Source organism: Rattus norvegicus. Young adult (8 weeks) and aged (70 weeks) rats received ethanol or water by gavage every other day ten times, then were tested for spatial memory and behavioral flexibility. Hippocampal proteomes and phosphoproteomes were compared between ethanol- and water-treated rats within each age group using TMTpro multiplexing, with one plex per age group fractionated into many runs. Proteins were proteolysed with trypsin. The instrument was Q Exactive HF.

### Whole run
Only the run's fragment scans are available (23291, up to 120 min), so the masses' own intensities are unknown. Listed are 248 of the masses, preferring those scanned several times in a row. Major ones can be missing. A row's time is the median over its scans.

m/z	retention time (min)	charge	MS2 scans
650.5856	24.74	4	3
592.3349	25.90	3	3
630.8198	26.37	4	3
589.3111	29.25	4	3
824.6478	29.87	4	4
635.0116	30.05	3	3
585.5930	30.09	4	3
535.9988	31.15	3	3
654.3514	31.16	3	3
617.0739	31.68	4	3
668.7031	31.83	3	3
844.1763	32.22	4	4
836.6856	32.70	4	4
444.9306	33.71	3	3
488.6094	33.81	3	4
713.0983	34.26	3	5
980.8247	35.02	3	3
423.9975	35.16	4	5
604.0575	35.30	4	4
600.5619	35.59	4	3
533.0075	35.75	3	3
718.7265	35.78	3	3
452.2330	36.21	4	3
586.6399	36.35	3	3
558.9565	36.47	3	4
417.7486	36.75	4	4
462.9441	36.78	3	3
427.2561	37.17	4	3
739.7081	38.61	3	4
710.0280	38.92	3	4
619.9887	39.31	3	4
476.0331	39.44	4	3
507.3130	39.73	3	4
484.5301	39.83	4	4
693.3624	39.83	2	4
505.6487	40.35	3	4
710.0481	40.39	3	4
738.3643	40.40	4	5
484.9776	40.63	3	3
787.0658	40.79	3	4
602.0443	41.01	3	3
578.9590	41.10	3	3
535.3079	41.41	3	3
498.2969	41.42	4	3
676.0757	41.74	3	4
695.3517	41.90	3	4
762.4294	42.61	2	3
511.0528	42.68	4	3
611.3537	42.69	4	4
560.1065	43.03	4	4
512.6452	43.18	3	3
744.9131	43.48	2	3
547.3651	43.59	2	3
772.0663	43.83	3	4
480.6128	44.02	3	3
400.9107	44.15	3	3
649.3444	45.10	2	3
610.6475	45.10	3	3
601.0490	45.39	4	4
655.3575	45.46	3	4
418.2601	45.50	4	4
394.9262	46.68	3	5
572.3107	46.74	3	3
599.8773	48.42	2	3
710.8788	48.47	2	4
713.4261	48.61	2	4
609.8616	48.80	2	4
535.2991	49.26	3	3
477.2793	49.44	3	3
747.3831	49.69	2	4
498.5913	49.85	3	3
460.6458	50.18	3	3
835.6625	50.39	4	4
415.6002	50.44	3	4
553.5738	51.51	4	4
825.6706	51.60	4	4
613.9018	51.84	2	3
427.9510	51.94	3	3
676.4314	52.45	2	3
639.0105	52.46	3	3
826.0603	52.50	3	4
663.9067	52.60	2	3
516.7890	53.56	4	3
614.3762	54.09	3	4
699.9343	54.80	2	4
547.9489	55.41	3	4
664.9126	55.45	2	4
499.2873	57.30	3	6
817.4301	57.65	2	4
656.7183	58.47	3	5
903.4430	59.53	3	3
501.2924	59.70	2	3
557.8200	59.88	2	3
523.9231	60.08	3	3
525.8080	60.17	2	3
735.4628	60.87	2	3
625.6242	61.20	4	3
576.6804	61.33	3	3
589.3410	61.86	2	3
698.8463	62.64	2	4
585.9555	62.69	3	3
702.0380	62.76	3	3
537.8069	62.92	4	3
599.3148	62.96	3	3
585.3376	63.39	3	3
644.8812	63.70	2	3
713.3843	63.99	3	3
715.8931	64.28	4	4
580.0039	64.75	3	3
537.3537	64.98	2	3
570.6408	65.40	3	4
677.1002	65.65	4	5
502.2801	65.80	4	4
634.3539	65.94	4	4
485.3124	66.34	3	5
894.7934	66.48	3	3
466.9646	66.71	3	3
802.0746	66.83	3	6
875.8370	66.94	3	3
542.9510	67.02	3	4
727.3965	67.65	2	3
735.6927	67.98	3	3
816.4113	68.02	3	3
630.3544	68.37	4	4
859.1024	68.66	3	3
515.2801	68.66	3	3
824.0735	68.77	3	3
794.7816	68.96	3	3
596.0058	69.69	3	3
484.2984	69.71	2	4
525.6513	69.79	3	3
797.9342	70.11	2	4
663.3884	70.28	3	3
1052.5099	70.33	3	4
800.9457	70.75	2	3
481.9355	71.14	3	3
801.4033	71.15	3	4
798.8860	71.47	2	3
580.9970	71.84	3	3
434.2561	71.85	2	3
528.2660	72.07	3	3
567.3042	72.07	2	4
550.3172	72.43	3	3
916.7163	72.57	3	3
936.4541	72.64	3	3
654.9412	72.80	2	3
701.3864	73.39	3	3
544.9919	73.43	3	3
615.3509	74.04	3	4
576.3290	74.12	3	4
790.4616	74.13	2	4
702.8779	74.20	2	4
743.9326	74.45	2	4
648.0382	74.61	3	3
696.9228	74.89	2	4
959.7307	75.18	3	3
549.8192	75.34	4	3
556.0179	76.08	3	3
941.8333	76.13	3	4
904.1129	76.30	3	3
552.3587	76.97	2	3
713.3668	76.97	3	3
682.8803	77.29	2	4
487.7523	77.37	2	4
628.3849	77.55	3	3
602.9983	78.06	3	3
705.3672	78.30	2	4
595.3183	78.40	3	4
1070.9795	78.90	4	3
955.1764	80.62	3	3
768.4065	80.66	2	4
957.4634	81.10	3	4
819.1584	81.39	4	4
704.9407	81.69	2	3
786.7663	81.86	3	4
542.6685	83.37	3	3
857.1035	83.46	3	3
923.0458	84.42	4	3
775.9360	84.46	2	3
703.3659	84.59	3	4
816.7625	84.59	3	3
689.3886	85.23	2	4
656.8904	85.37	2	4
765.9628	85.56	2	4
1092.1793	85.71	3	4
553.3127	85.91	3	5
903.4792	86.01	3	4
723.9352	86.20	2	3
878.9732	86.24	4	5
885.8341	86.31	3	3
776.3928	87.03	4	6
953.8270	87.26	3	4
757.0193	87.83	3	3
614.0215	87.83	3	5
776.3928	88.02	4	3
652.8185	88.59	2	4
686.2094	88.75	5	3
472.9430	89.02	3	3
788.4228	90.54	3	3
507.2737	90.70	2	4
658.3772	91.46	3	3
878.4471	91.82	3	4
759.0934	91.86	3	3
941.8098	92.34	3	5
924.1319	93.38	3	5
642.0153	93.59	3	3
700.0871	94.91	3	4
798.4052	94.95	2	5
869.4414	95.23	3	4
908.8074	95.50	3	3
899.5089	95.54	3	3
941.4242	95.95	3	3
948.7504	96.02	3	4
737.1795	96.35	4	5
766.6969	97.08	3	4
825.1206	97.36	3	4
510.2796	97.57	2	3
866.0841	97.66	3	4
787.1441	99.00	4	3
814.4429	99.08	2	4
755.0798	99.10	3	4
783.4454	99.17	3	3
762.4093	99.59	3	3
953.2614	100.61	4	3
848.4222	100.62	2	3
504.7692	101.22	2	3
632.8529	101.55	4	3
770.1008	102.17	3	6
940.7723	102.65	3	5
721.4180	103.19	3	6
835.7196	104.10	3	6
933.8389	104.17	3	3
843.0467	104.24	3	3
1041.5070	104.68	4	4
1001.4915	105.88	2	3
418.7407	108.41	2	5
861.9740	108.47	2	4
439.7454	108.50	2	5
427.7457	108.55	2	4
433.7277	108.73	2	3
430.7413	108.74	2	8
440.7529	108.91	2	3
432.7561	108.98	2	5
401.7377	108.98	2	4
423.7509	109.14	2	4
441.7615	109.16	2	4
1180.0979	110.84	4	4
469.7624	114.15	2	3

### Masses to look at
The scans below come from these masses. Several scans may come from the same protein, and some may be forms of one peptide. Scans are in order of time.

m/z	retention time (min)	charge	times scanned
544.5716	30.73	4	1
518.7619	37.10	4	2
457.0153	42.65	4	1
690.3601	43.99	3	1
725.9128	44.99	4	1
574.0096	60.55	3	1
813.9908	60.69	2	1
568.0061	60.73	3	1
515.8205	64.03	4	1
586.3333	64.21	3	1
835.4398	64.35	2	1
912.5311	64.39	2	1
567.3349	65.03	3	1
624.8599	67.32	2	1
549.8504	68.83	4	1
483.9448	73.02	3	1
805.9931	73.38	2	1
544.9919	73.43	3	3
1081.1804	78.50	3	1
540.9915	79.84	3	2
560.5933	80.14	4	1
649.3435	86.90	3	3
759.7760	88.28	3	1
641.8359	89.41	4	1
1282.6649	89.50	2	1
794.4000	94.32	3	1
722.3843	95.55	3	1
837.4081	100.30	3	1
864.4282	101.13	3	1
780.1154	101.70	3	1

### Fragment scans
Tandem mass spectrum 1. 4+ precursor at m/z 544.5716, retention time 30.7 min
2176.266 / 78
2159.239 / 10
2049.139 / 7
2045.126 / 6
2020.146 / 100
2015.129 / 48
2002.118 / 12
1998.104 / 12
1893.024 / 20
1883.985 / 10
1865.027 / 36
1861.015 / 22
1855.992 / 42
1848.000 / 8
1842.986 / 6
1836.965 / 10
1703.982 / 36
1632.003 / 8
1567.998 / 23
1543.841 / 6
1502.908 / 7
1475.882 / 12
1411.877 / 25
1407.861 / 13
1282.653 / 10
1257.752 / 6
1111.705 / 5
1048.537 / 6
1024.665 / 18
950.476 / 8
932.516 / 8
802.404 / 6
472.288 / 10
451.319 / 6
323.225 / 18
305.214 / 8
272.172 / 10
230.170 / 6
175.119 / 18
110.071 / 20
Top hit: (tmtpro)-K(tmtpro)RPHVFESNPSIR - 0.99
Fragment matches: 175.119 y1 | 472.288 y4 | 802.404 y7 | 1048.537 y9 | 1282.653 y11 | 1502.908 b7 | 1703.982 b9 | 110.071 imm(H) | 305.214 cleaved tag

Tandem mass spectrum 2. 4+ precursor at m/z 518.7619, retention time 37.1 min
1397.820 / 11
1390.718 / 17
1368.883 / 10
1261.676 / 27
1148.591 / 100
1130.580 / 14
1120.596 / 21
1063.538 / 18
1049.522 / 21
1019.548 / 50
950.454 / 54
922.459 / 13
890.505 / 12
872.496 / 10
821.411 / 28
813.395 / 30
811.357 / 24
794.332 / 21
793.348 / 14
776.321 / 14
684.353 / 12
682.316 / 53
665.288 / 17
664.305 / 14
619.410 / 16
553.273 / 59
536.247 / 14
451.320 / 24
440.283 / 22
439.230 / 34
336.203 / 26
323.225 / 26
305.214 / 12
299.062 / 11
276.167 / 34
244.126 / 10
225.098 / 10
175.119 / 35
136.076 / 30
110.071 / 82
Top hit: (tmtpro)-VVHSYEELEENYTR - 0.99
Fragment matches: 175.119 y1 | 276.167 y2 | 439.230 y3 | 553.273 y4 | 682.316 y5 | 811.357 y6 | 890.505 b5 | 1019.548 b6 | 1148.591 b7 | 1261.676 b8 | 1390.718 b9 | 536.247 y4-17 | 664.305 y5-18 | 665.288 y5-17 | 793.348 y6-18 | 794.332 y6-17 | 872.496 b5-18 | 1130.580 b7-18 | 1120.596 a7 | 225.098 internal HS | 110.071 imm(H) | 136.076 imm(Y) | 305.214 cleaved tag

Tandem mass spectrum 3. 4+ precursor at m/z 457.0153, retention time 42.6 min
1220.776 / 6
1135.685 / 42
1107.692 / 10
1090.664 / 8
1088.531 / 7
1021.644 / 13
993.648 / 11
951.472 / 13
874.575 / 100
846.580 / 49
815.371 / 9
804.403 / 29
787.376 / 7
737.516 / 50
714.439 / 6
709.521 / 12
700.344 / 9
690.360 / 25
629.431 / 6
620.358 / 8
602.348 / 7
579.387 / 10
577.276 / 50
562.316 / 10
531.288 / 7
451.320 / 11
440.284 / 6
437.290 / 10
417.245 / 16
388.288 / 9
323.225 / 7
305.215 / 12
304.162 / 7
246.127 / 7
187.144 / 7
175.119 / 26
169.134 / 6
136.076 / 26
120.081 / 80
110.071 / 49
Top hit: (tmtpro)-K(tmtpro)HFNIC(cam)LER - 0.99
Fragment matches: 175.119 y1 | 304.162 y2 | 417.245 y3 | 577.276 y4 | 690.360 y5 | 804.403 y6 | 951.472 y7 | 1088.531 y8 | 737.516 b1 | 874.575 b2 | 1021.644 b3 | 1135.685 b4 | 787.376 y6-17 | 709.521 a1 | 846.580 a2 | 993.648 a3 | 1107.692 a4 | 110.071 imm(H) | 120.081 imm(F) | 305.215 cleaved tag

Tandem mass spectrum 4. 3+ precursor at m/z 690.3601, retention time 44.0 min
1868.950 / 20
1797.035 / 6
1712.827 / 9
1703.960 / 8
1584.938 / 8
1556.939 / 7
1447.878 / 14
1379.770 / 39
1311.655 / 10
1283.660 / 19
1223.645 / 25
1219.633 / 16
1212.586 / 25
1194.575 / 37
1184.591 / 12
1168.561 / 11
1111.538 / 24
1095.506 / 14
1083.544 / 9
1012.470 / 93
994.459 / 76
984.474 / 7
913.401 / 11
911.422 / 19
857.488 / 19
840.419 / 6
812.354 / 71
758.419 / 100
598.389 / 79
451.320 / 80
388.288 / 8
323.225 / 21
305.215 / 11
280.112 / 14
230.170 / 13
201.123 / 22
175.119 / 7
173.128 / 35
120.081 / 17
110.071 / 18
Top hit: VTPQREEGDVTVC(cam)FK(tmtpro) - 0.99
Fragment matches: 451.320 y1 | 598.389 y2 | 758.419 y3 | 857.488 y4 | 1868.950 y13 | 201.123 b2 | 840.419 b7 | 1012.470 b9 | 1111.538 b10 | 1212.586 b11 | 1311.655 b12 | 994.459 b9-18 | 1194.575 b11-18 | 173.128 a2 | 984.474 a9 | 1083.544 a10 | 1184.591 a11 | 1283.660 a12 | 120.081 imm(F) | 305.215 cleaved tag

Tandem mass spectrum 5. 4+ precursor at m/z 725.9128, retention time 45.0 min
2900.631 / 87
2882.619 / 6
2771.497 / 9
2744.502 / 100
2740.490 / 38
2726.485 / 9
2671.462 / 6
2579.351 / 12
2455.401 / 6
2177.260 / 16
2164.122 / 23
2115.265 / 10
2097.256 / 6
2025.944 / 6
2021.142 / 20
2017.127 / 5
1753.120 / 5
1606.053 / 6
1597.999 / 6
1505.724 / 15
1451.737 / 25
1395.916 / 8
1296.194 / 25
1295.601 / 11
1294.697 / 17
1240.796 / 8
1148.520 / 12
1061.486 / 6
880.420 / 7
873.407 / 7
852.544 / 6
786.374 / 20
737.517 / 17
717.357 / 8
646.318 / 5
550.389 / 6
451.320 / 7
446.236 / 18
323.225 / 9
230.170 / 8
Top hit: (tmtpro)-K(tmtpro)PEK(tmtpro)PLFSSTSPQDSSPR - 0.99
Fragment matches: 446.236 y4 | 786.374 y7 | 873.407 y8 | 1061.486 y10 | 1148.520 y11 | 1505.724 y14 | 2164.122 y17 | 737.517 b1 | 1395.916 b4 | 1606.053 b6 | 1753.120 b7 | 2115.265 b11 | 2455.401 b14 | 2097.256 b11-18 | 2900.631 prec

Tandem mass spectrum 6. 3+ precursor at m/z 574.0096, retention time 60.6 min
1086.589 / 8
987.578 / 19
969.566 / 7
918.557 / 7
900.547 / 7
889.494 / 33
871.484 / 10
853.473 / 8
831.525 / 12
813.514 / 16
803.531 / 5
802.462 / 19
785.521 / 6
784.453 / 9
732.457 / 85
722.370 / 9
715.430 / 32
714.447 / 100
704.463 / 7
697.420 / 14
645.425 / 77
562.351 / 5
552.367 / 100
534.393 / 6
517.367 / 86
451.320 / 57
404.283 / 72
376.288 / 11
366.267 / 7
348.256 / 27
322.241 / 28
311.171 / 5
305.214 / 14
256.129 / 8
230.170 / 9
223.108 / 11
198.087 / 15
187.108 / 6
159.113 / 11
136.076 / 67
Top hit: (tmtpro)-VIQSVSSYTK(tmtpro) - 0.99
Fragment matches: 451.320 y1 | 552.367 y2 | 715.430 y3 | 802.462 y4 | 889.494 y5 | 404.283 b1 | 517.367 b2 | 645.425 b3 | 732.457 b4 | 831.525 b5 | 918.557 b6 | 697.420 y3-18 | 784.453 y4-18 | 871.484 y5-18 | 714.447 b4-18 | 813.514 b5-18 | 900.547 b6-18 | 987.578 b7-18 | 376.288 a1 | 704.463 a4 | 803.531 a5 | 159.113 internal SV-28 | 187.108 internal SV | 136.076 imm(Y) | 305.214 cleaved tag

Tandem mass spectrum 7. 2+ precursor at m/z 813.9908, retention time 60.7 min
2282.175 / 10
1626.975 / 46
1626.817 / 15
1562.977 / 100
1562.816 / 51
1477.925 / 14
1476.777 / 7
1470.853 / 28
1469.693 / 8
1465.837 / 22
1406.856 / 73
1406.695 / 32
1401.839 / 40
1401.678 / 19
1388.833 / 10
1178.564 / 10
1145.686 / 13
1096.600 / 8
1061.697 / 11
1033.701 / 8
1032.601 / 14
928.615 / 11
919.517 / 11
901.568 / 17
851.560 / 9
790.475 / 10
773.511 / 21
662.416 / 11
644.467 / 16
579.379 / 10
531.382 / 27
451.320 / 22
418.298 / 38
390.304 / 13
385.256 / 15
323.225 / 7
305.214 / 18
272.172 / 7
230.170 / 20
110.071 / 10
Top hit: (tmtpro)-LILEQM(ox)QK(tmtpro) - 0.99
Fragment matches: 451.320 y1 | 579.379 y2 | 1096.600 y6 | 418.298 b1 | 531.382 b2 | 644.467 b3 | 773.511 b4 | 901.568 b5 | 662.416 y3-64 | 790.475 y4-64 | 919.517 y5-64 | 1032.601 y6-64 | 1145.686 y7-64 | 390.304 a1 | 1626.975 prec | 305.214 cleaved tag

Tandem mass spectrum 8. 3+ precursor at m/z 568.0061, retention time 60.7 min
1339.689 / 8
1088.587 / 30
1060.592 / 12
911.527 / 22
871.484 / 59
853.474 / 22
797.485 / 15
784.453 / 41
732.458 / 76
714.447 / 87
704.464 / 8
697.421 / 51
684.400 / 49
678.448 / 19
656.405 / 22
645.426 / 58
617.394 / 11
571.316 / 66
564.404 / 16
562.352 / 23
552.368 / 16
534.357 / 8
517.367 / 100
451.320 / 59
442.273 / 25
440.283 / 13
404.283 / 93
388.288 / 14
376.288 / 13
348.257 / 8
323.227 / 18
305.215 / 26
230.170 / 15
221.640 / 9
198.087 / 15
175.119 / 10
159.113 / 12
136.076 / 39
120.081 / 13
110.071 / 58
Top hit: (tmtpro)-VIQSVSSYT(-h2o)K(tmtpro) - 0.45; alternatively (tmtpro)-VIQSVSS(-h2o)YTK(tmtpro) - 0.25
The site of the modification is ambiguous.
Fragment matches, assuming the first: 451.320 y1 | 534.357 y2 | 697.421 y3 | 784.453 y4 | 871.484 y5 | 404.283 b1 | 517.367 b2 | 645.426 b3 | 732.458 b4 | 853.474 y5-18 | 714.447 b4-18 | 376.288 a1 | 704.464 a4 | 136.076 imm(Y) | 305.215 cleaved tag

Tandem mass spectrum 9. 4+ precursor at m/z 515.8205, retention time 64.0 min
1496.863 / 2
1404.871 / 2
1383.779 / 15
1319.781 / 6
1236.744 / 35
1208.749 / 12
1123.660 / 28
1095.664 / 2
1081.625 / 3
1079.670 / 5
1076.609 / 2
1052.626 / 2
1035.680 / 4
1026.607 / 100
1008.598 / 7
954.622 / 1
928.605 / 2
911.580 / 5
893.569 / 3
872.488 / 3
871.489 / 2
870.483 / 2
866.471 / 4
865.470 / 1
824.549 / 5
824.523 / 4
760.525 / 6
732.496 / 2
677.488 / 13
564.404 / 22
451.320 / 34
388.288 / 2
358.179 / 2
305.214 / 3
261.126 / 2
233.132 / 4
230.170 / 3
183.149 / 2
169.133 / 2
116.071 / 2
Top hit: (tmtpro)-SK(tmtpro)SDPIM(ox)LLK(tmtpro) - 0.99
Fragment matches: 451.320 y1 | 564.404 y2 | 677.488 y3 | 824.523 y4 | 824.549 b2 | 911.580 b3 | 1026.607 b4 | 1123.660 b5 | 1236.744 b6 | 1383.779 b7 | 1496.863 b8 | 760.525 y4-64 | 893.569 b3-18 | 1008.598 b4-18 | 1319.781 b7-64 | 1095.664 a5 | 1208.749 a6 | 233.132 internal IM(ox)-28 | 261.126 internal IM(ox) | 358.179 internal PIM(ox) | 305.214 cleaved tag

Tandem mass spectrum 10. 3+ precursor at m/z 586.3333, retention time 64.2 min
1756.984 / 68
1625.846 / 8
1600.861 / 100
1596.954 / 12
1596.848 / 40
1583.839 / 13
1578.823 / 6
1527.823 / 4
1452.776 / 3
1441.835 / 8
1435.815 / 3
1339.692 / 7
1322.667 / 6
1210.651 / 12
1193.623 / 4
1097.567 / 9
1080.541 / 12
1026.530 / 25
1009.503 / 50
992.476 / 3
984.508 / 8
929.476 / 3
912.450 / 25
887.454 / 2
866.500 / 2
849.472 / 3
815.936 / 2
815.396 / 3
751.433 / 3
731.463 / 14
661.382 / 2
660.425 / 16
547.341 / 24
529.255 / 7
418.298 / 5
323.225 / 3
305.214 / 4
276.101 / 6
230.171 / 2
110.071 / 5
Top hit: (tmtpro)-LEIAPPFRPRPC(cam) - 0.99
Fragment matches: 276.101 y2 | 529.255 y4 | 929.476 y7 | 1026.530 y8 | 1097.567 y9 | 1210.651 y10 | 1339.692 y11 | 418.298 b1 | 547.341 b2 | 660.425 b3 | 731.463 b4 | 815.396 y6-17 | 912.450 y7-17 | 1009.503 y8-17 | 1080.541 y9-17 | 1193.623 y10-17 | 1322.667 y11-17 | 1756.984 prec | 751.433 internal PPFRPR | 305.214 cleaved tag

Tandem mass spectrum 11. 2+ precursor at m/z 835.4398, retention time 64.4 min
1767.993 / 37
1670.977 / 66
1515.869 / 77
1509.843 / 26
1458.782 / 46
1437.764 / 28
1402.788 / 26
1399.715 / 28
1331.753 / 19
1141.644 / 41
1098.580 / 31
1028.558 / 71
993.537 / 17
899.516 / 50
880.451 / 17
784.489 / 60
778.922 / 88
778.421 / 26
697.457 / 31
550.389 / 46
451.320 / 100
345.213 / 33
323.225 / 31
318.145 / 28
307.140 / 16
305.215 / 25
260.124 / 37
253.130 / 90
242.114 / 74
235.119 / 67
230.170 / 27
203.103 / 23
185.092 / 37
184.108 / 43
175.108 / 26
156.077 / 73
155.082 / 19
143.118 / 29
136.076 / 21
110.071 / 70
Top hit: NPPGYLEDSFVK(tmtpro) - 0.99
Fragment matches: 451.320 y1 | 550.389 y2 | 697.457 y3 | 784.489 y4 | 899.516 y5 | 1028.558 y6 | 1141.644 y7 | 1458.782 y10 | 778.421 y11^2 | 184.108 a2 | 318.145 internal PGY | 136.076 imm(Y) | 305.215 cleaved tag

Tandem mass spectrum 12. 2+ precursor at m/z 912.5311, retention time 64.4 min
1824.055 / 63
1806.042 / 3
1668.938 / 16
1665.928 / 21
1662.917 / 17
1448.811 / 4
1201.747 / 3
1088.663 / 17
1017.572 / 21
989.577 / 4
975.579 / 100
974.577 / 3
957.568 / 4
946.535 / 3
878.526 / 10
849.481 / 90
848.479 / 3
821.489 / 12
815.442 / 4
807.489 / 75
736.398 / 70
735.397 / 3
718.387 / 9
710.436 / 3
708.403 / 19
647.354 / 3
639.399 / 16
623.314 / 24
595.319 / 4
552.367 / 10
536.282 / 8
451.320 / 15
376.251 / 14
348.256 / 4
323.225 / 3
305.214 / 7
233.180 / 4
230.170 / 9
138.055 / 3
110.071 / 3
Top hit: (tmtpro)-AC(cam)SLLPAPASTK(tmtpro) - 0.99
Fragment matches: 451.320 y1 | 552.367 y2 | 639.399 y3 | 710.436 y4 | 807.489 y5 | 878.526 y6 | 975.579 y7 | 1088.663 y8 | 1201.747 y9 | 1448.811 y11 | 376.251 b1 | 536.282 b2 | 623.314 b3 | 736.398 b4 | 849.481 b5 | 946.535 b6 | 1017.572 b7 | 957.568 y7-18 | 718.387 b4-18 | 348.256 a1 | 595.319 a3 | 708.403 a4 | 821.489 a5 | 989.577 a7 | 1824.055 prec | 305.214 cleaved tag

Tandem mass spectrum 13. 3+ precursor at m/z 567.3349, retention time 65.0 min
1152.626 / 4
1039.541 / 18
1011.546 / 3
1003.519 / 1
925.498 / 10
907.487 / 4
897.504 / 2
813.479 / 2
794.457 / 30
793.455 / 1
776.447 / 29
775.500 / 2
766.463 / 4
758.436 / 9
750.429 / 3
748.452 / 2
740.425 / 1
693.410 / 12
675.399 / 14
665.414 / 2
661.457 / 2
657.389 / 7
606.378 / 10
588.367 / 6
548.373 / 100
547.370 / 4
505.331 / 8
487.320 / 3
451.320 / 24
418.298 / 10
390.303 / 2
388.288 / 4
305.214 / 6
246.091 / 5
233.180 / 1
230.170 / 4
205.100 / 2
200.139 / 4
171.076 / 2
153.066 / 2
Top hit: (tmtpro)-LSTSTMNLPK(tmtpro) - 0.99
Fragment matches: 451.320 y1 | 548.373 y2 | 661.457 y3 | 775.500 y4 | 418.298 b1 | 505.331 b2 | 606.378 b3 | 693.410 b4 | 794.457 b5 | 925.498 b6 | 1039.541 b7 | 1152.626 b8 | 487.320 b2-18 | 588.367 b3-18 | 675.399 b4-18 | 776.447 b5-18 | 907.487 b6-18 | 390.303 a1 | 665.414 a4 | 766.463 a5 | 897.504 a6 | 1011.546 a7 | 246.091 internal MN | 305.214 cleaved tag

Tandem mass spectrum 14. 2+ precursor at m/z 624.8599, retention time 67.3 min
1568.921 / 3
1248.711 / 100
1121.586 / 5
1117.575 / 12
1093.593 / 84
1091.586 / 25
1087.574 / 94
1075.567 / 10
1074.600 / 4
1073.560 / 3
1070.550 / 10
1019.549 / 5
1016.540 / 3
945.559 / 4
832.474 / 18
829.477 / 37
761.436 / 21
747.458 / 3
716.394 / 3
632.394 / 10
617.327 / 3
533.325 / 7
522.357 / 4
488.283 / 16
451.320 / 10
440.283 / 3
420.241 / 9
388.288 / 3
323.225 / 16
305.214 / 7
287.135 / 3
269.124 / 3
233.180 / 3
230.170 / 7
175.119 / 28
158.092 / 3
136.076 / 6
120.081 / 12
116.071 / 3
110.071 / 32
Top hit: (tmtpro)-DLVEALER - 0.99
Fragment matches: 175.119 y1 | 488.283 y4 | 617.327 y5 | 716.394 y6 | 829.477 y7 | 420.241 b1 | 533.325 b2 | 632.394 b3 | 761.436 b4 | 832.474 b5 | 945.559 b6 | 1074.600 b7 | 158.092 y1-17 | 287.135 y2-17 | 1248.711 prec | 305.214 cleaved tag

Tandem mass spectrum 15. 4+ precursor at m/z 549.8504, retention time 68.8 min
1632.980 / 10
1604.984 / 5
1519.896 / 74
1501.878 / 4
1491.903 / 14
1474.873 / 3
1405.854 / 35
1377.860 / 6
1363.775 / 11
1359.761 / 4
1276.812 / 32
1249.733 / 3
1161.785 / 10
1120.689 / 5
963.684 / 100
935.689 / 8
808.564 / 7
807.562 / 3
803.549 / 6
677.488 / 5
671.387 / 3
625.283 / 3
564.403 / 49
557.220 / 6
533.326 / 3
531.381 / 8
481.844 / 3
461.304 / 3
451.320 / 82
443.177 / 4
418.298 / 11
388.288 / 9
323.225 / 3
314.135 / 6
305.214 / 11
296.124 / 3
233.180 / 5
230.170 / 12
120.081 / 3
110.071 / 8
Top hit: (tmtpro)-ILK(tmtpro)PTDENLLK(tmtpro) - 0.99
Fragment matches: 451.320 y1 | 564.403 y2 | 677.488 y3 | 418.298 b1 | 531.381 b2 | 963.684 b3 | 1161.785 b5 | 1276.812 b6 | 1405.854 b7 | 1519.896 b8 | 1632.980 b9 | 1501.878 b8-18 | 935.689 a3 | 1377.860 a7 | 1491.903 a8 | 1604.984 a9 | 296.124 internal PTD-18 | 314.135 internal PTD | 443.177 internal PTDE | 557.220 internal PTDEN | 305.214 cleaved tag

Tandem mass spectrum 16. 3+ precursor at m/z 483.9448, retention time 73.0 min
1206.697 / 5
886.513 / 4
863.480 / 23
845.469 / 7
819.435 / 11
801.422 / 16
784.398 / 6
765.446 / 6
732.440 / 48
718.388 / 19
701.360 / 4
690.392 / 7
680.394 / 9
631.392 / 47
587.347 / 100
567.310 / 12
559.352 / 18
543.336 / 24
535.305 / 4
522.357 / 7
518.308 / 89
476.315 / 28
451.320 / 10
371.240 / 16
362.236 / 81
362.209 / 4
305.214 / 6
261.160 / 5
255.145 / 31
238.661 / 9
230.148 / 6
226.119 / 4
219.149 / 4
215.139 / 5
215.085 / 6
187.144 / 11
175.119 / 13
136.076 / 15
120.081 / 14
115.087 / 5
Top hit: (tmtpro)-GPQMTLFVPR - 0.99
Fragment matches: 175.119 y1 | 371.240 y3 | 518.308 y4 | 631.392 y5 | 732.440 y6 | 863.480 y7 | 362.236 b1 | 587.347 b3 | 718.388 b4 | 819.435 b5 | 255.145 y2-17 | 845.469 y7-18 | 701.360 b4-17 | 801.422 b5-18 | 559.352 a3 | 690.392 a4 | 187.144 internal TL-28 | 215.139 internal TL | 226.119 internal PQ | 261.160 internal LF | 362.209 internal TLF | 120.081 imm(F) | 305.214 cleaved tag

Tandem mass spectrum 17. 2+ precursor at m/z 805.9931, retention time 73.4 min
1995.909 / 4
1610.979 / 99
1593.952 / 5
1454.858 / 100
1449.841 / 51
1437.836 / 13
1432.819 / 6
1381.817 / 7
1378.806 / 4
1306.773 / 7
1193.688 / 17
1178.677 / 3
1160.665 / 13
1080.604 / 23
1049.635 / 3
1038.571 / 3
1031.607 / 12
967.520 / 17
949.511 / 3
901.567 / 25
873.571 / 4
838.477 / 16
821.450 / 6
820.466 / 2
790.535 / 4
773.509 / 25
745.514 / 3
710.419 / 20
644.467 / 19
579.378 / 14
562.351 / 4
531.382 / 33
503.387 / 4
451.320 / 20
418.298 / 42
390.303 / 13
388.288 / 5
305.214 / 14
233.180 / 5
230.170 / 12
Compared with scan 7, this peptide measures about 16.00 Da lighter. Shared peaks include that scan's b1, b2, b3, b4, b5, y1 and y2. Shifted by that mass: scan 7's y6 to 1080.604.
Top hit: (tmtpro)-LILEQMQK(tmtpro) - 0.99
Fragment matches: 451.320 y1 | 579.378 y2 | 710.419 y3 | 838.477 y4 | 967.520 y5 | 1080.604 y6 | 1193.688 y7 | 418.298 b1 | 531.382 b2 | 644.467 b3 | 773.509 b4 | 901.567 b5 | 1160.665 b7 | 562.351 y2-17 | 820.466 y4-18 | 821.450 y4-17 | 949.511 y5-18 | 390.303 a1 | 503.387 a2 | 745.514 a4 | 873.571 a5 | 1610.979 prec | 305.214 cleaved tag

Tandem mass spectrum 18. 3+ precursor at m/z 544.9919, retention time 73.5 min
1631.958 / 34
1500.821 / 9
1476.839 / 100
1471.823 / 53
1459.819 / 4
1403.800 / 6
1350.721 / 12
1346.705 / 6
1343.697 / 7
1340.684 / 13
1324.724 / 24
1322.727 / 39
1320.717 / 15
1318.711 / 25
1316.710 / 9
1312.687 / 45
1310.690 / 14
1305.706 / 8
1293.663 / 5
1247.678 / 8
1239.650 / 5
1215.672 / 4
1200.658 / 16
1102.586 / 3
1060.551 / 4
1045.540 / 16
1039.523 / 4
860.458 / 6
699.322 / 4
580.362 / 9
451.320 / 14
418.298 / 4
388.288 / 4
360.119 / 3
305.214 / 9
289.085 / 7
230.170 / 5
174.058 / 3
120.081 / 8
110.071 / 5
Top hit: (tmtpro)-LILEQMQK(tmtpro) plus a sodium ion in place of a proton (+21.982 Da), site not determined - 0.30
Fragment matches: 451.320 y1 | 1102.586 y6 | 1215.672 y7 | 418.298 b1 | 305.214 cleaved tag

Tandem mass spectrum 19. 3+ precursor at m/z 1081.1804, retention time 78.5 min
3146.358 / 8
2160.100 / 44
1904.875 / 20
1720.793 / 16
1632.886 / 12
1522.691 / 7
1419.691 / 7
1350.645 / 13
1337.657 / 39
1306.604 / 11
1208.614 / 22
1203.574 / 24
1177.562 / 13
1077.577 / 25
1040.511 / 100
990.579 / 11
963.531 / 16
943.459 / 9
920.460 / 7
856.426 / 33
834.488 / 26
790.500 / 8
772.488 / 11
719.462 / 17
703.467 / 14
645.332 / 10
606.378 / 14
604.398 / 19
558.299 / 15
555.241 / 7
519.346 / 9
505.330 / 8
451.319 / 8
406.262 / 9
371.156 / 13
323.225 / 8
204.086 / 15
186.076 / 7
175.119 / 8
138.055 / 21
Top hit: (tmtpro)-TISIDENMEPSPTGDFYPSPNSPAAGSR - 0.99
Fragment matches: 175.119 y1 | 558.299 y6 | 645.332 y7 | 856.426 y9 | 943.459 y10 | 1040.511 y11 | 1203.574 y12 | 1350.645 y13 | 1522.691 y15 | 1720.793 y17 | 1904.875 y19 | 406.262 b1 | 519.346 b2 | 606.378 b3 | 719.462 b4 | 834.488 b5 | 963.531 b6 | 1077.577 b7 | 1208.614 b8 | 1337.657 b9 | 371.156 internal PTGD | 555.241 internal PSPTGD

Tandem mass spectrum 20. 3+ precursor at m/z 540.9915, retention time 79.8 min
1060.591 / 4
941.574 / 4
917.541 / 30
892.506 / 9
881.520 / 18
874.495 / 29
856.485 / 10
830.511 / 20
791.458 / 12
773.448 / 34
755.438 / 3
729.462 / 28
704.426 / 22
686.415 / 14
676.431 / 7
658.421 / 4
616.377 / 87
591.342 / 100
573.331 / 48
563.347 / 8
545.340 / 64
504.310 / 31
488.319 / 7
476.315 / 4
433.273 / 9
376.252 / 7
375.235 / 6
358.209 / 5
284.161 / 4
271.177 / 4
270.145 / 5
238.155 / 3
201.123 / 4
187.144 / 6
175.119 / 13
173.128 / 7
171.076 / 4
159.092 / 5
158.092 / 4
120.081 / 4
Top hit: (tmtpro)-AGASISTLAGLSLR - 0.99
Fragment matches: 175.119 y1 | 375.235 y3 | 488.319 y4 | 545.340 y5 | 616.377 y6 | 729.462 y7 | 830.511 y8 | 917.541 y9 | 376.252 b1 | 433.273 b2 | 504.310 b3 | 591.342 b4 | 704.426 b5 | 791.458 b6 | 892.506 b7 | 158.092 y1-17 | 271.177 y2-17 | 358.209 y3-17 | 573.331 b4-18 | 686.415 b5-18 | 773.448 b6-18 | 874.495 b7-18 | 476.315 a3 | 563.347 a4 | 676.431 a5 | 173.128 internal SI-28 | 201.123 internal SI

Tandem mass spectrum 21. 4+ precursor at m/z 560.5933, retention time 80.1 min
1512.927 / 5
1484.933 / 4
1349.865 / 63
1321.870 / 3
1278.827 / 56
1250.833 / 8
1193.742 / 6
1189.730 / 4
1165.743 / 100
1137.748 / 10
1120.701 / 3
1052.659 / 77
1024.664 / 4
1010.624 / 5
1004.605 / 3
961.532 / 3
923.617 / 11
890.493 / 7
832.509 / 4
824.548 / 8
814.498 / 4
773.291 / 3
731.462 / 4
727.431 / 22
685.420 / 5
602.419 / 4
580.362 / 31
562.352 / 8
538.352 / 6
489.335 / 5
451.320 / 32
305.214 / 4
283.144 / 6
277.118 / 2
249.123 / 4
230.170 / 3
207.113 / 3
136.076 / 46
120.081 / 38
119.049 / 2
Top hit: (tmtpro)-SK(tmtpro)VELIAYFEK(tmtpro) - 0.99
Fragment matches: 451.320 y1 | 580.362 y2 | 727.431 y3 | 890.493 y4 | 961.532 y5 | 824.548 b2 | 923.617 b3 | 1052.659 b4 | 1165.743 b5 | 1278.827 b6 | 1349.865 b7 | 1512.927 b8 | 562.352 y2-18 | 1024.664 a4 | 1137.748 a5 | 1250.833 a6 | 1321.870 a7 | 1484.933 a8 | 249.123 internal FE-28 | 277.118 internal FE | 120.081 imm(F) | 136.076 imm(Y) | 305.214 cleaved tag

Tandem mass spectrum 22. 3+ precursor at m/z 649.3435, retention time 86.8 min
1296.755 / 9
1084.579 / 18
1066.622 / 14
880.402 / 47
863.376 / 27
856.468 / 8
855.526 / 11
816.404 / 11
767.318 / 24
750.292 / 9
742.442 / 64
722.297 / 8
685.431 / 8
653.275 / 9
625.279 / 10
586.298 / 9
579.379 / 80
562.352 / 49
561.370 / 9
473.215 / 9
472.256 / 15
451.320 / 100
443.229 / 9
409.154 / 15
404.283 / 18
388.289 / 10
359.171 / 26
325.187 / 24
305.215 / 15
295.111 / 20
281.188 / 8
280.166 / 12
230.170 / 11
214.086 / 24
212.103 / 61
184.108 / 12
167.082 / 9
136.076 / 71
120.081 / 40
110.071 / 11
Top hit: FM(ox)NPFNLPNLYQK(tmtpro) - 0.99
Fragment matches: 451.320 y1 | 579.379 y2 | 742.442 y3 | 855.526 y4 | 1066.622 y6 | 295.111 b2 | 409.154 b3 | 653.275 b5 | 767.318 b6 | 880.402 b7 | 561.370 y2-18 | 562.352 y2-17 | 750.292 b6-17 | 816.404 b7-64 | 863.376 b7-17 | 625.279 a5 | 184.108 internal NP-28 | 212.103 internal NP | 325.187 internal NLP | 359.171 internal NPF | 472.256 internal PFNL | 473.215 internal NPFN | 120.081 imm(F) | 136.076 imm(Y) | 305.215 cleaved tag

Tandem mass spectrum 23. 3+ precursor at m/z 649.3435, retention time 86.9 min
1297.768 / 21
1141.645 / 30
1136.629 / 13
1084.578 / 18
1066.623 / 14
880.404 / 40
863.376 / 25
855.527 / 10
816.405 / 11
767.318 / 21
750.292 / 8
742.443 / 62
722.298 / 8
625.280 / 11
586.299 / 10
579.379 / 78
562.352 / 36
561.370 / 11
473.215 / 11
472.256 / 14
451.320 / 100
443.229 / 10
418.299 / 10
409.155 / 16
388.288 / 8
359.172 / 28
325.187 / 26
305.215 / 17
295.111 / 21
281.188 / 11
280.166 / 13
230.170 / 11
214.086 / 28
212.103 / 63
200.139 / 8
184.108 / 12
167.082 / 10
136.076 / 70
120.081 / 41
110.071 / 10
Same precursor as scan 22 and at about the same time. The peaks in common include that scan's b3, b6, b7, y1, y2, y3, y4 and y6.
Top hit: FM(ox)NPFNLPNLYQK(tmtpro) - 0.99
Fragment matches: 451.320 y1 | 579.379 y2 | 742.443 y3 | 855.527 y4 | 1066.623 y6 | 295.111 b2 | 409.155 b3 | 767.318 b6 | 880.404 b7 | 561.370 y2-18 | 562.352 y2-17 | 750.292 b6-17 | 816.405 b7-64 | 863.376 b7-17 | 184.108 internal NP-28 | 212.103 internal NP | 325.187 internal NLP | 359.172 internal NPF | 472.256 internal PFNL | 473.215 internal NPFN | 120.081 imm(F) | 136.076 imm(Y) | 305.215 cleaved tag

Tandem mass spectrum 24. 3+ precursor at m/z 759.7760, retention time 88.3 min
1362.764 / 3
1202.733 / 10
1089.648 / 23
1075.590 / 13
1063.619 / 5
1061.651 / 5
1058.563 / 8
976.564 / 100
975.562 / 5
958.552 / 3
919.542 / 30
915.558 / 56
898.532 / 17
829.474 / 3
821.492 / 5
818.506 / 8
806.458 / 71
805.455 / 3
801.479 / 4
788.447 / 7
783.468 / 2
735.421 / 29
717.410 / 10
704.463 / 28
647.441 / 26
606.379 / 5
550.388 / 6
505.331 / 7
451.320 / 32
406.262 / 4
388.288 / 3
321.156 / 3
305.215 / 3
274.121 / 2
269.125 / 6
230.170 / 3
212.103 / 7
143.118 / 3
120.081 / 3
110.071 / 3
Top hit: (tmtpro)-TVTEALGILC(cam)PNGPVK(tmtpro) - 0.99
Fragment matches: 451.320 y1 | 550.388 y2 | 647.441 y3 | 704.463 y4 | 818.506 y5 | 915.558 y6 | 1075.590 y7 | 406.262 b1 | 505.331 b2 | 606.379 b3 | 735.421 b4 | 806.458 b5 | 919.542 b6 | 976.564 b7 | 1089.648 b8 | 1202.733 b9 | 1362.764 b10 | 801.479 y5-17 | 898.532 y6-17 | 1058.563 y7-17 | 717.410 b4-18 | 788.447 b5-18 | 958.552 b7-18 | 1061.651 a8 | 212.103 internal PN | 269.125 internal PNG | 274.121 internal LC(cam) | 305.215 cleaved tag

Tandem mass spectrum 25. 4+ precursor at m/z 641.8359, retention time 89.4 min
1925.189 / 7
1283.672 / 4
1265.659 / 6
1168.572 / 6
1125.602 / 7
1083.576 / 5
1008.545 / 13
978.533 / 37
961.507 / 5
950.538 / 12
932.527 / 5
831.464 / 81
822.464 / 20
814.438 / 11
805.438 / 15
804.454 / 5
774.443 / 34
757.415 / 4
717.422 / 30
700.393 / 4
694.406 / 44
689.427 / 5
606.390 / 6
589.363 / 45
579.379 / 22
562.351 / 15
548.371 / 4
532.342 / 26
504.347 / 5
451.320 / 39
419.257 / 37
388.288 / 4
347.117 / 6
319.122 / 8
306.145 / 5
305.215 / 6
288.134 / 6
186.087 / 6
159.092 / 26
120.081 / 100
Top hit: (tmtpro)-NLGQGGFFASLC(cam)WQDQK(tmtpro) - 0.99
Fragment matches: 451.320 y1 | 579.379 y2 | 694.406 y3 | 822.464 y4 | 1008.545 y5 | 1168.572 y6 | 419.257 b1 | 532.342 b2 | 589.363 b3 | 717.422 b4 | 774.443 b5 | 831.464 b6 | 978.533 b7 | 1125.602 b8 | 1283.672 b10 | 562.351 y2-17 | 804.454 y4-18 | 805.438 y4-17 | 700.393 b4-17 | 757.415 b5-17 | 814.438 b6-17 | 961.507 b7-17 | 1265.659 b10-18 | 504.347 a2 | 689.427 a4 | 950.538 a7 | 186.087 internal GQ | 288.134 internal FAS-18 | 306.145 internal FAS | 319.122 internal C(cam)W-28 | 347.117 internal C(cam)W | 120.081 imm(F) | 159.092 imm(W) | 305.215 cleaved tag

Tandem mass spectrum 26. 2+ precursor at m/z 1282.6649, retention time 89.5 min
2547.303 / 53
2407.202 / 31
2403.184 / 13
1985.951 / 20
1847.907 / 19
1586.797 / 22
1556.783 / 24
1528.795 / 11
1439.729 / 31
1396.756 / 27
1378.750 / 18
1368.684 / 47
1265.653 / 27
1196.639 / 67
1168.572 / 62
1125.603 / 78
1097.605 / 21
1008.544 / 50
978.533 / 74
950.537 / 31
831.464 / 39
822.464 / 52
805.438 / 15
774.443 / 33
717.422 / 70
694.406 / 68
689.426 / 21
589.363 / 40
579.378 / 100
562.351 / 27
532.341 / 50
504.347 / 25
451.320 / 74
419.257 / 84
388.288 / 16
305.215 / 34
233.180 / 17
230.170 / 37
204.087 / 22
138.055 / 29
The same neutral mass as scan 25, in a different charge state and at about the same time. The peaks in common include scan 25's b7, b8, y1, y2, y3, y4, y5 and y6.
Top hit: (tmtpro)-NLGQGGFFASLC(cam)WQDQK(tmtpro) - 0.99
Fragment matches: 451.320 y1 | 579.378 y2 | 694.406 y3 | 822.464 y4 | 1008.544 y5 | 1168.572 y6 | 1368.684 y8 | 1439.729 y9 | 1586.797 y10 | 1847.907 y13 | 419.257 b1 | 532.341 b2 | 589.363 b3 | 717.422 b4 | 774.443 b5 | 831.464 b6 | 978.533 b7 | 1125.603 b8 | 1196.639 b9 | 1396.756 b11 | 1556.783 b12 | 1985.951 b15 | 562.351 y2-17 | 805.438 y4-17 | 1265.653 b10-18 | 1378.750 b11-18 | 504.347 a2 | 689.426 a4 | 950.537 a7 | 1097.605 a8 | 1528.795 a12 | 305.215 cleaved tag

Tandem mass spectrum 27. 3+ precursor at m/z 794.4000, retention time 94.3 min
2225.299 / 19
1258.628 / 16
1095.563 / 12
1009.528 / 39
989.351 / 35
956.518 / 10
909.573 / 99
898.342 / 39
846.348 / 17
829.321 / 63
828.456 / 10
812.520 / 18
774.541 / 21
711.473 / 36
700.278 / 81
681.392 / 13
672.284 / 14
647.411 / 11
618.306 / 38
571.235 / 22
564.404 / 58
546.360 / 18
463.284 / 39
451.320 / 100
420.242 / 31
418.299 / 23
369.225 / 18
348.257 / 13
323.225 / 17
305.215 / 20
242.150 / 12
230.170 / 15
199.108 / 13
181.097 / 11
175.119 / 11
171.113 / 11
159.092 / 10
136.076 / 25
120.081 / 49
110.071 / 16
Top hit: (tmtpro)-DC(triox)EEC(cam)IQLEPTFIK(tmtpro) - 0.90
Fragment matches: 451.320 y1 | 564.404 y2 | 711.473 y3 | 812.520 y4 | 909.573 y5 | 420.242 b1 | 571.235 b2 | 700.278 b3 | 829.321 b4 | 989.351 b5 | 672.284 a3 | 171.113 internal PT-28 | 181.097 internal PT-18 | 199.108 internal PT | 242.150 internal IQ | 120.081 imm(F) | 305.215 cleaved tag

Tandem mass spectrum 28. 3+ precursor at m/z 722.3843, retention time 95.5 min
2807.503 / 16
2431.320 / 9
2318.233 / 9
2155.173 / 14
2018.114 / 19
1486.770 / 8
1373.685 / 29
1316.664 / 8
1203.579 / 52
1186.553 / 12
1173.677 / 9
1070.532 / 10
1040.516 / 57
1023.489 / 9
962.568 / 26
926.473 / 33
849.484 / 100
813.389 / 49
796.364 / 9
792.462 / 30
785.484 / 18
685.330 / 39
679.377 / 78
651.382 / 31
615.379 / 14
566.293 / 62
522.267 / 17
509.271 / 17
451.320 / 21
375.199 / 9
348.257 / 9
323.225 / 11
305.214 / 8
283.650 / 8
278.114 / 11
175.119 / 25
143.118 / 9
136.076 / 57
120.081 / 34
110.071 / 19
Top hit: (tmtpro)-GM(ox)GLLGLYNLQYFAER - 0.99
Fragment matches: 175.119 y1 | 375.199 y3 | 522.267 y4 | 685.330 y5 | 813.389 y6 | 926.473 y7 | 1040.516 y8 | 1203.579 y9 | 1316.664 y10 | 1373.685 y11 | 1486.770 y12 | 509.271 b2 | 566.293 b3 | 679.377 b4 | 792.462 b5 | 849.484 b6 | 962.568 b7 | 796.364 y6-17 | 1023.489 y8-17 | 1186.553 y9-17 | 615.379 b4-64 | 785.484 b6-64 | 651.382 a4 | 278.114 internal YN | 120.081 imm(F) | 136.076 imm(Y) | 305.214 cleaved tag

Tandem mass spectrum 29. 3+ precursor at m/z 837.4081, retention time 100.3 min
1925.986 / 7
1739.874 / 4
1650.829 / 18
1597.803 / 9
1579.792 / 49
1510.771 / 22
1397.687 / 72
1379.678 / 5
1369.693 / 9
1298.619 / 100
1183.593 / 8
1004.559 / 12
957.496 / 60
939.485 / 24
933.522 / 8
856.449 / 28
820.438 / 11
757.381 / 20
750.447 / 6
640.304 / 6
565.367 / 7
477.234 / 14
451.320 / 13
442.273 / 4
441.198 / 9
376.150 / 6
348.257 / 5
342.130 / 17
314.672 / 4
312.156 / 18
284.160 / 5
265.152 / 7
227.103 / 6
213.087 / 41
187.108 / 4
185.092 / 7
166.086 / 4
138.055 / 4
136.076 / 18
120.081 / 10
Top hit: (tmtpro)-HGEEVTPEDVLSAAMYPDVF - 0.99
Fragment matches: 166.086 y1 | 265.152 y2 | 477.234 y4 | 640.304 y5 | 442.273 b1 | 314.672 b3^2 | 757.381 b4 | 856.449 b5 | 957.496 b6 | 1183.593 b8 | 1298.619 b9 | 1397.687 b10 | 1510.771 b11 | 1597.803 b12 | 1739.874 b14 | 939.485 b6-18 | 1379.678 b10-18 | 1579.792 b12-18 | 1650.829 b13-18 | 1369.693 a10 | 185.092 internal PD-28 | 213.087 internal PD | 227.103 internal PE | 312.156 internal PDV | 342.130 internal PED | 376.150 internal YPD | 441.198 internal PEDV | 120.081 imm(F) | 136.076 imm(Y)

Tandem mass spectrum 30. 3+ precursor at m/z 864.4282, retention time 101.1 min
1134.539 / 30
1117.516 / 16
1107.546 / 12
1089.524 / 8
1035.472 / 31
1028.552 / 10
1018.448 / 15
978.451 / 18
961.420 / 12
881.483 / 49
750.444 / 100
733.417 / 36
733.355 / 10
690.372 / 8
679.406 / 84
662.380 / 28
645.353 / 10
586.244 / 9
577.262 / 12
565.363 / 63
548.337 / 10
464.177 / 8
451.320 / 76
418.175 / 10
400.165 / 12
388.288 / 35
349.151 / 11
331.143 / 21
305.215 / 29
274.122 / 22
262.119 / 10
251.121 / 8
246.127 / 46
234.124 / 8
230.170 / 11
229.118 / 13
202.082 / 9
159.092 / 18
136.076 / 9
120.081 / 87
Top hit: C(cam)LGSWFNLGVLDSNFMANNK(tmtpro) - 0.99
Fragment matches: 451.320 y1 | 565.363 y2 | 679.406 y3 | 750.444 y4 | 881.483 y5 | 1028.552 y6 | 274.122 b2 | 331.143 b3 | 418.175 b4 | 978.451 b8 | 1035.472 b9 | 1134.539 b10 | 548.337 y2-17 | 662.380 y3-17 | 733.417 y4-17 | 400.165 b4-18 | 586.244 b5-18 | 961.420 b8-17 | 1018.448 b9-17 | 1117.516 b10-17 | 246.127 a2 | 202.082 internal SN | 229.118 internal LD | 234.124 internal FN-28 | 262.119 internal FN | 349.151 internal SNF | 464.177 internal DSNF | 120.081 imm(F) | 159.092 imm(W) | 305.215 cleaved tag

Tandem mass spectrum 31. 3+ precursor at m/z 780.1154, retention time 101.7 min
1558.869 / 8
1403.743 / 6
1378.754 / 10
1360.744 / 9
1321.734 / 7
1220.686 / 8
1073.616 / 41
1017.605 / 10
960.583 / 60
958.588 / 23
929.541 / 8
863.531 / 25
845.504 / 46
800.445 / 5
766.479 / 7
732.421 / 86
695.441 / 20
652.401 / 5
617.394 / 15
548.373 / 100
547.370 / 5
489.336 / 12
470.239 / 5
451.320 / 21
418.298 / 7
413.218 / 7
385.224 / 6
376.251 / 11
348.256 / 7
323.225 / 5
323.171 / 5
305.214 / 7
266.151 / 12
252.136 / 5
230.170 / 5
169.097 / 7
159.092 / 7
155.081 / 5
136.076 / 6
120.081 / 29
Top hit: (tmtpro)-ALQDILDFTGPPAFPK(tmtpro) - 0.99
Fragment matches: 451.320 y1 | 548.373 y2 | 695.441 y3 | 766.479 y4 | 863.531 y5 | 960.583 y6 | 1017.605 y7 | 376.251 b1 | 489.336 b2 | 617.394 b3 | 732.421 b4 | 845.504 b5 | 958.588 b6 | 1073.616 b7 | 1220.686 b8 | 1321.734 b9 | 1378.754 b10 | 1360.744 b10-18 | 348.256 a1 | 155.081 internal GP | 169.097 internal PA | 252.136 internal GPP | 266.151 internal PPA | 323.171 internal GPPA | 413.218 internal PPAF | 120.081 imm(F) | 305.214 cleaved tag

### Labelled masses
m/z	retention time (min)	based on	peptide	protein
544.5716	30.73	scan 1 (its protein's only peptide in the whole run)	(tmtpro)-K(tmtpro)RPHVFESNPSIR	Nrf1 (rests on one peptide)
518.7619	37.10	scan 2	(tmtpro)-VVHSYEELEENYTR	Pc
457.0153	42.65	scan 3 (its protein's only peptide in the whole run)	(tmtpro)-K(tmtpro)HFNIC(cam)LER	Doc2a (rests on one peptide)
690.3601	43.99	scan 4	VTPQREEGDVTVC(cam)FK(tmtpro)	Dctn4
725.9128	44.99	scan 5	(tmtpro)-K(tmtpro)PEK(tmtpro)PLFSSTSPQDSSPR	Nfib
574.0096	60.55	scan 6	(tmtpro)-VIQSVSSYTK(tmtpro)	Dnajc6
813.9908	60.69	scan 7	(tmtpro)-LILEQM(ox)QK(tmtpro)	Stip1
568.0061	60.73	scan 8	(tmtpro)-VIQSVSSYT(-h2o)K(tmtpro) (only a guess)	Dnajc6, if the peptide is right
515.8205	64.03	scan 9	(tmtpro)-SK(tmtpro)SDPIM(ox)LLK(tmtpro)	Pdha1
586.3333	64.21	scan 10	(tmtpro)-LEIAPPFRPRPC(cam)	Prkcg
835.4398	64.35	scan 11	NPPGYLEDSFVK(tmtpro)	Nfib
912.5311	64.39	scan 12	(tmtpro)-AC(cam)SLLPAPASTK(tmtpro)	Psap
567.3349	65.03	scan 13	(tmtpro)-LSTSTMNLPK(tmtpro)	Map7d2
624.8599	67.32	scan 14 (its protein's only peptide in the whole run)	(tmtpro)-DLVEALER	Katnal1 (or a close relative) (rests on one peptide)
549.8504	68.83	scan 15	(tmtpro)-ILK(tmtpro)PTDENLLK(tmtpro)	Mrpl15
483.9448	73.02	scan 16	(tmtpro)-GPQMTLFVPR	Glb1
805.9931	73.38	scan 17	(tmtpro)-LILEQMQK(tmtpro)	Stip1
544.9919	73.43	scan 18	(tmtpro)-LILEQMQK(tmtpro) + a sodium ion in place of a proton (+21.982 Da) (site open) (only a guess)	Stip1, if the peptide is right
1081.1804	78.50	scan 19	(tmtpro)-TISIDENMEPSPTGDFYPSPNSPAAGSR	Nfib
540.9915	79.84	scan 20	(tmtpro)-AGASISTLAGLSLR	Dctn4
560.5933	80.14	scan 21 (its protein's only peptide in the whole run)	(tmtpro)-SK(tmtpro)VELIAYFEK(tmtpro)	Mecp2 (rests on one peptide)
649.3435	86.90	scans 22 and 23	FM(ox)NPFNLPNLYQK(tmtpro)	Stip1
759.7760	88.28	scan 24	(tmtpro)-TVTEALGILC(cam)PNGPVK(tmtpro)	Glb1
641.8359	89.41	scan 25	(tmtpro)-NLGQGGFFASLC(cam)WQDQK(tmtpro)	Dnajc6
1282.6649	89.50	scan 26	(tmtpro)-NLGQGGFFASLC(cam)WQDQK(tmtpro)	Dnajc6
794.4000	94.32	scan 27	(tmtpro)-DC(triox)EEC(cam)IQLEPTFIK(tmtpro)	Stip1
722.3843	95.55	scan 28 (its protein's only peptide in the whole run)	(tmtpro)-GM(ox)GLLGLYNLQYFAER	Elmod1 (rests on one peptide)
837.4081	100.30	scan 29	(tmtpro)-HGEEVTPEDVLSAAMYPDVF	Pc
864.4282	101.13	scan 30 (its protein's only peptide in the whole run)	C(cam)LGSWFNLGVLDSNFMANNK(tmtpro)	Tnpo3 (rests on one peptide)
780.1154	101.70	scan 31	(tmtpro)-ALQDILDFTGPPAFPK(tmtpro)	Map7d2

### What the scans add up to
- Scans 2 and 29: 2 peptides of Pyruvate carboxylase, mitochondrial (Pc, P52873). These scans cover residues 206-219 and 998-1017 of its 1178 residues.
- Scans 4 and 20: 2 peptides of Dynactin subunit 4 (Dctn4, Q9QUR2). These scans cover residues 200-213 and 413-427 of its 467 residues.
- Scans 5, 11 and 19: 3 peptides of Nuclear factor 1 (Nfib, A0ABK0M4W7). These scans cover residues 203-214, 274-301 and 318-335 of its 570 residues.
- Scans 6, 25 and 26: 2 peptides of Auxilin (Dnajc6, A0A8I6AMT9). These scans cover residues 107-116 and 474-490 of its 968 residues. Scan 8 may belong here too.
- Scans 7, 17, 22, 23 and 27: 3 peptides of Stress-induced-phosphoprotein 1 (Stip1, O35814). These scans cover residues 124-136, 416-429 and 506-513 of its 543 residues. Scan 18 may belong here too.
- Scans 13 and 31: 2 peptides of MAP7 domain-containing protein 2 (Map7d2, D4A4L4). These scans cover residues 203-212 and 716-731 of its 763 residues.
- Scans 16 and 24: 2 peptides of Beta-galactosidase (Glb1, A6I3N5). These scans cover residues 385-400 and 598-607 of its 647 residues.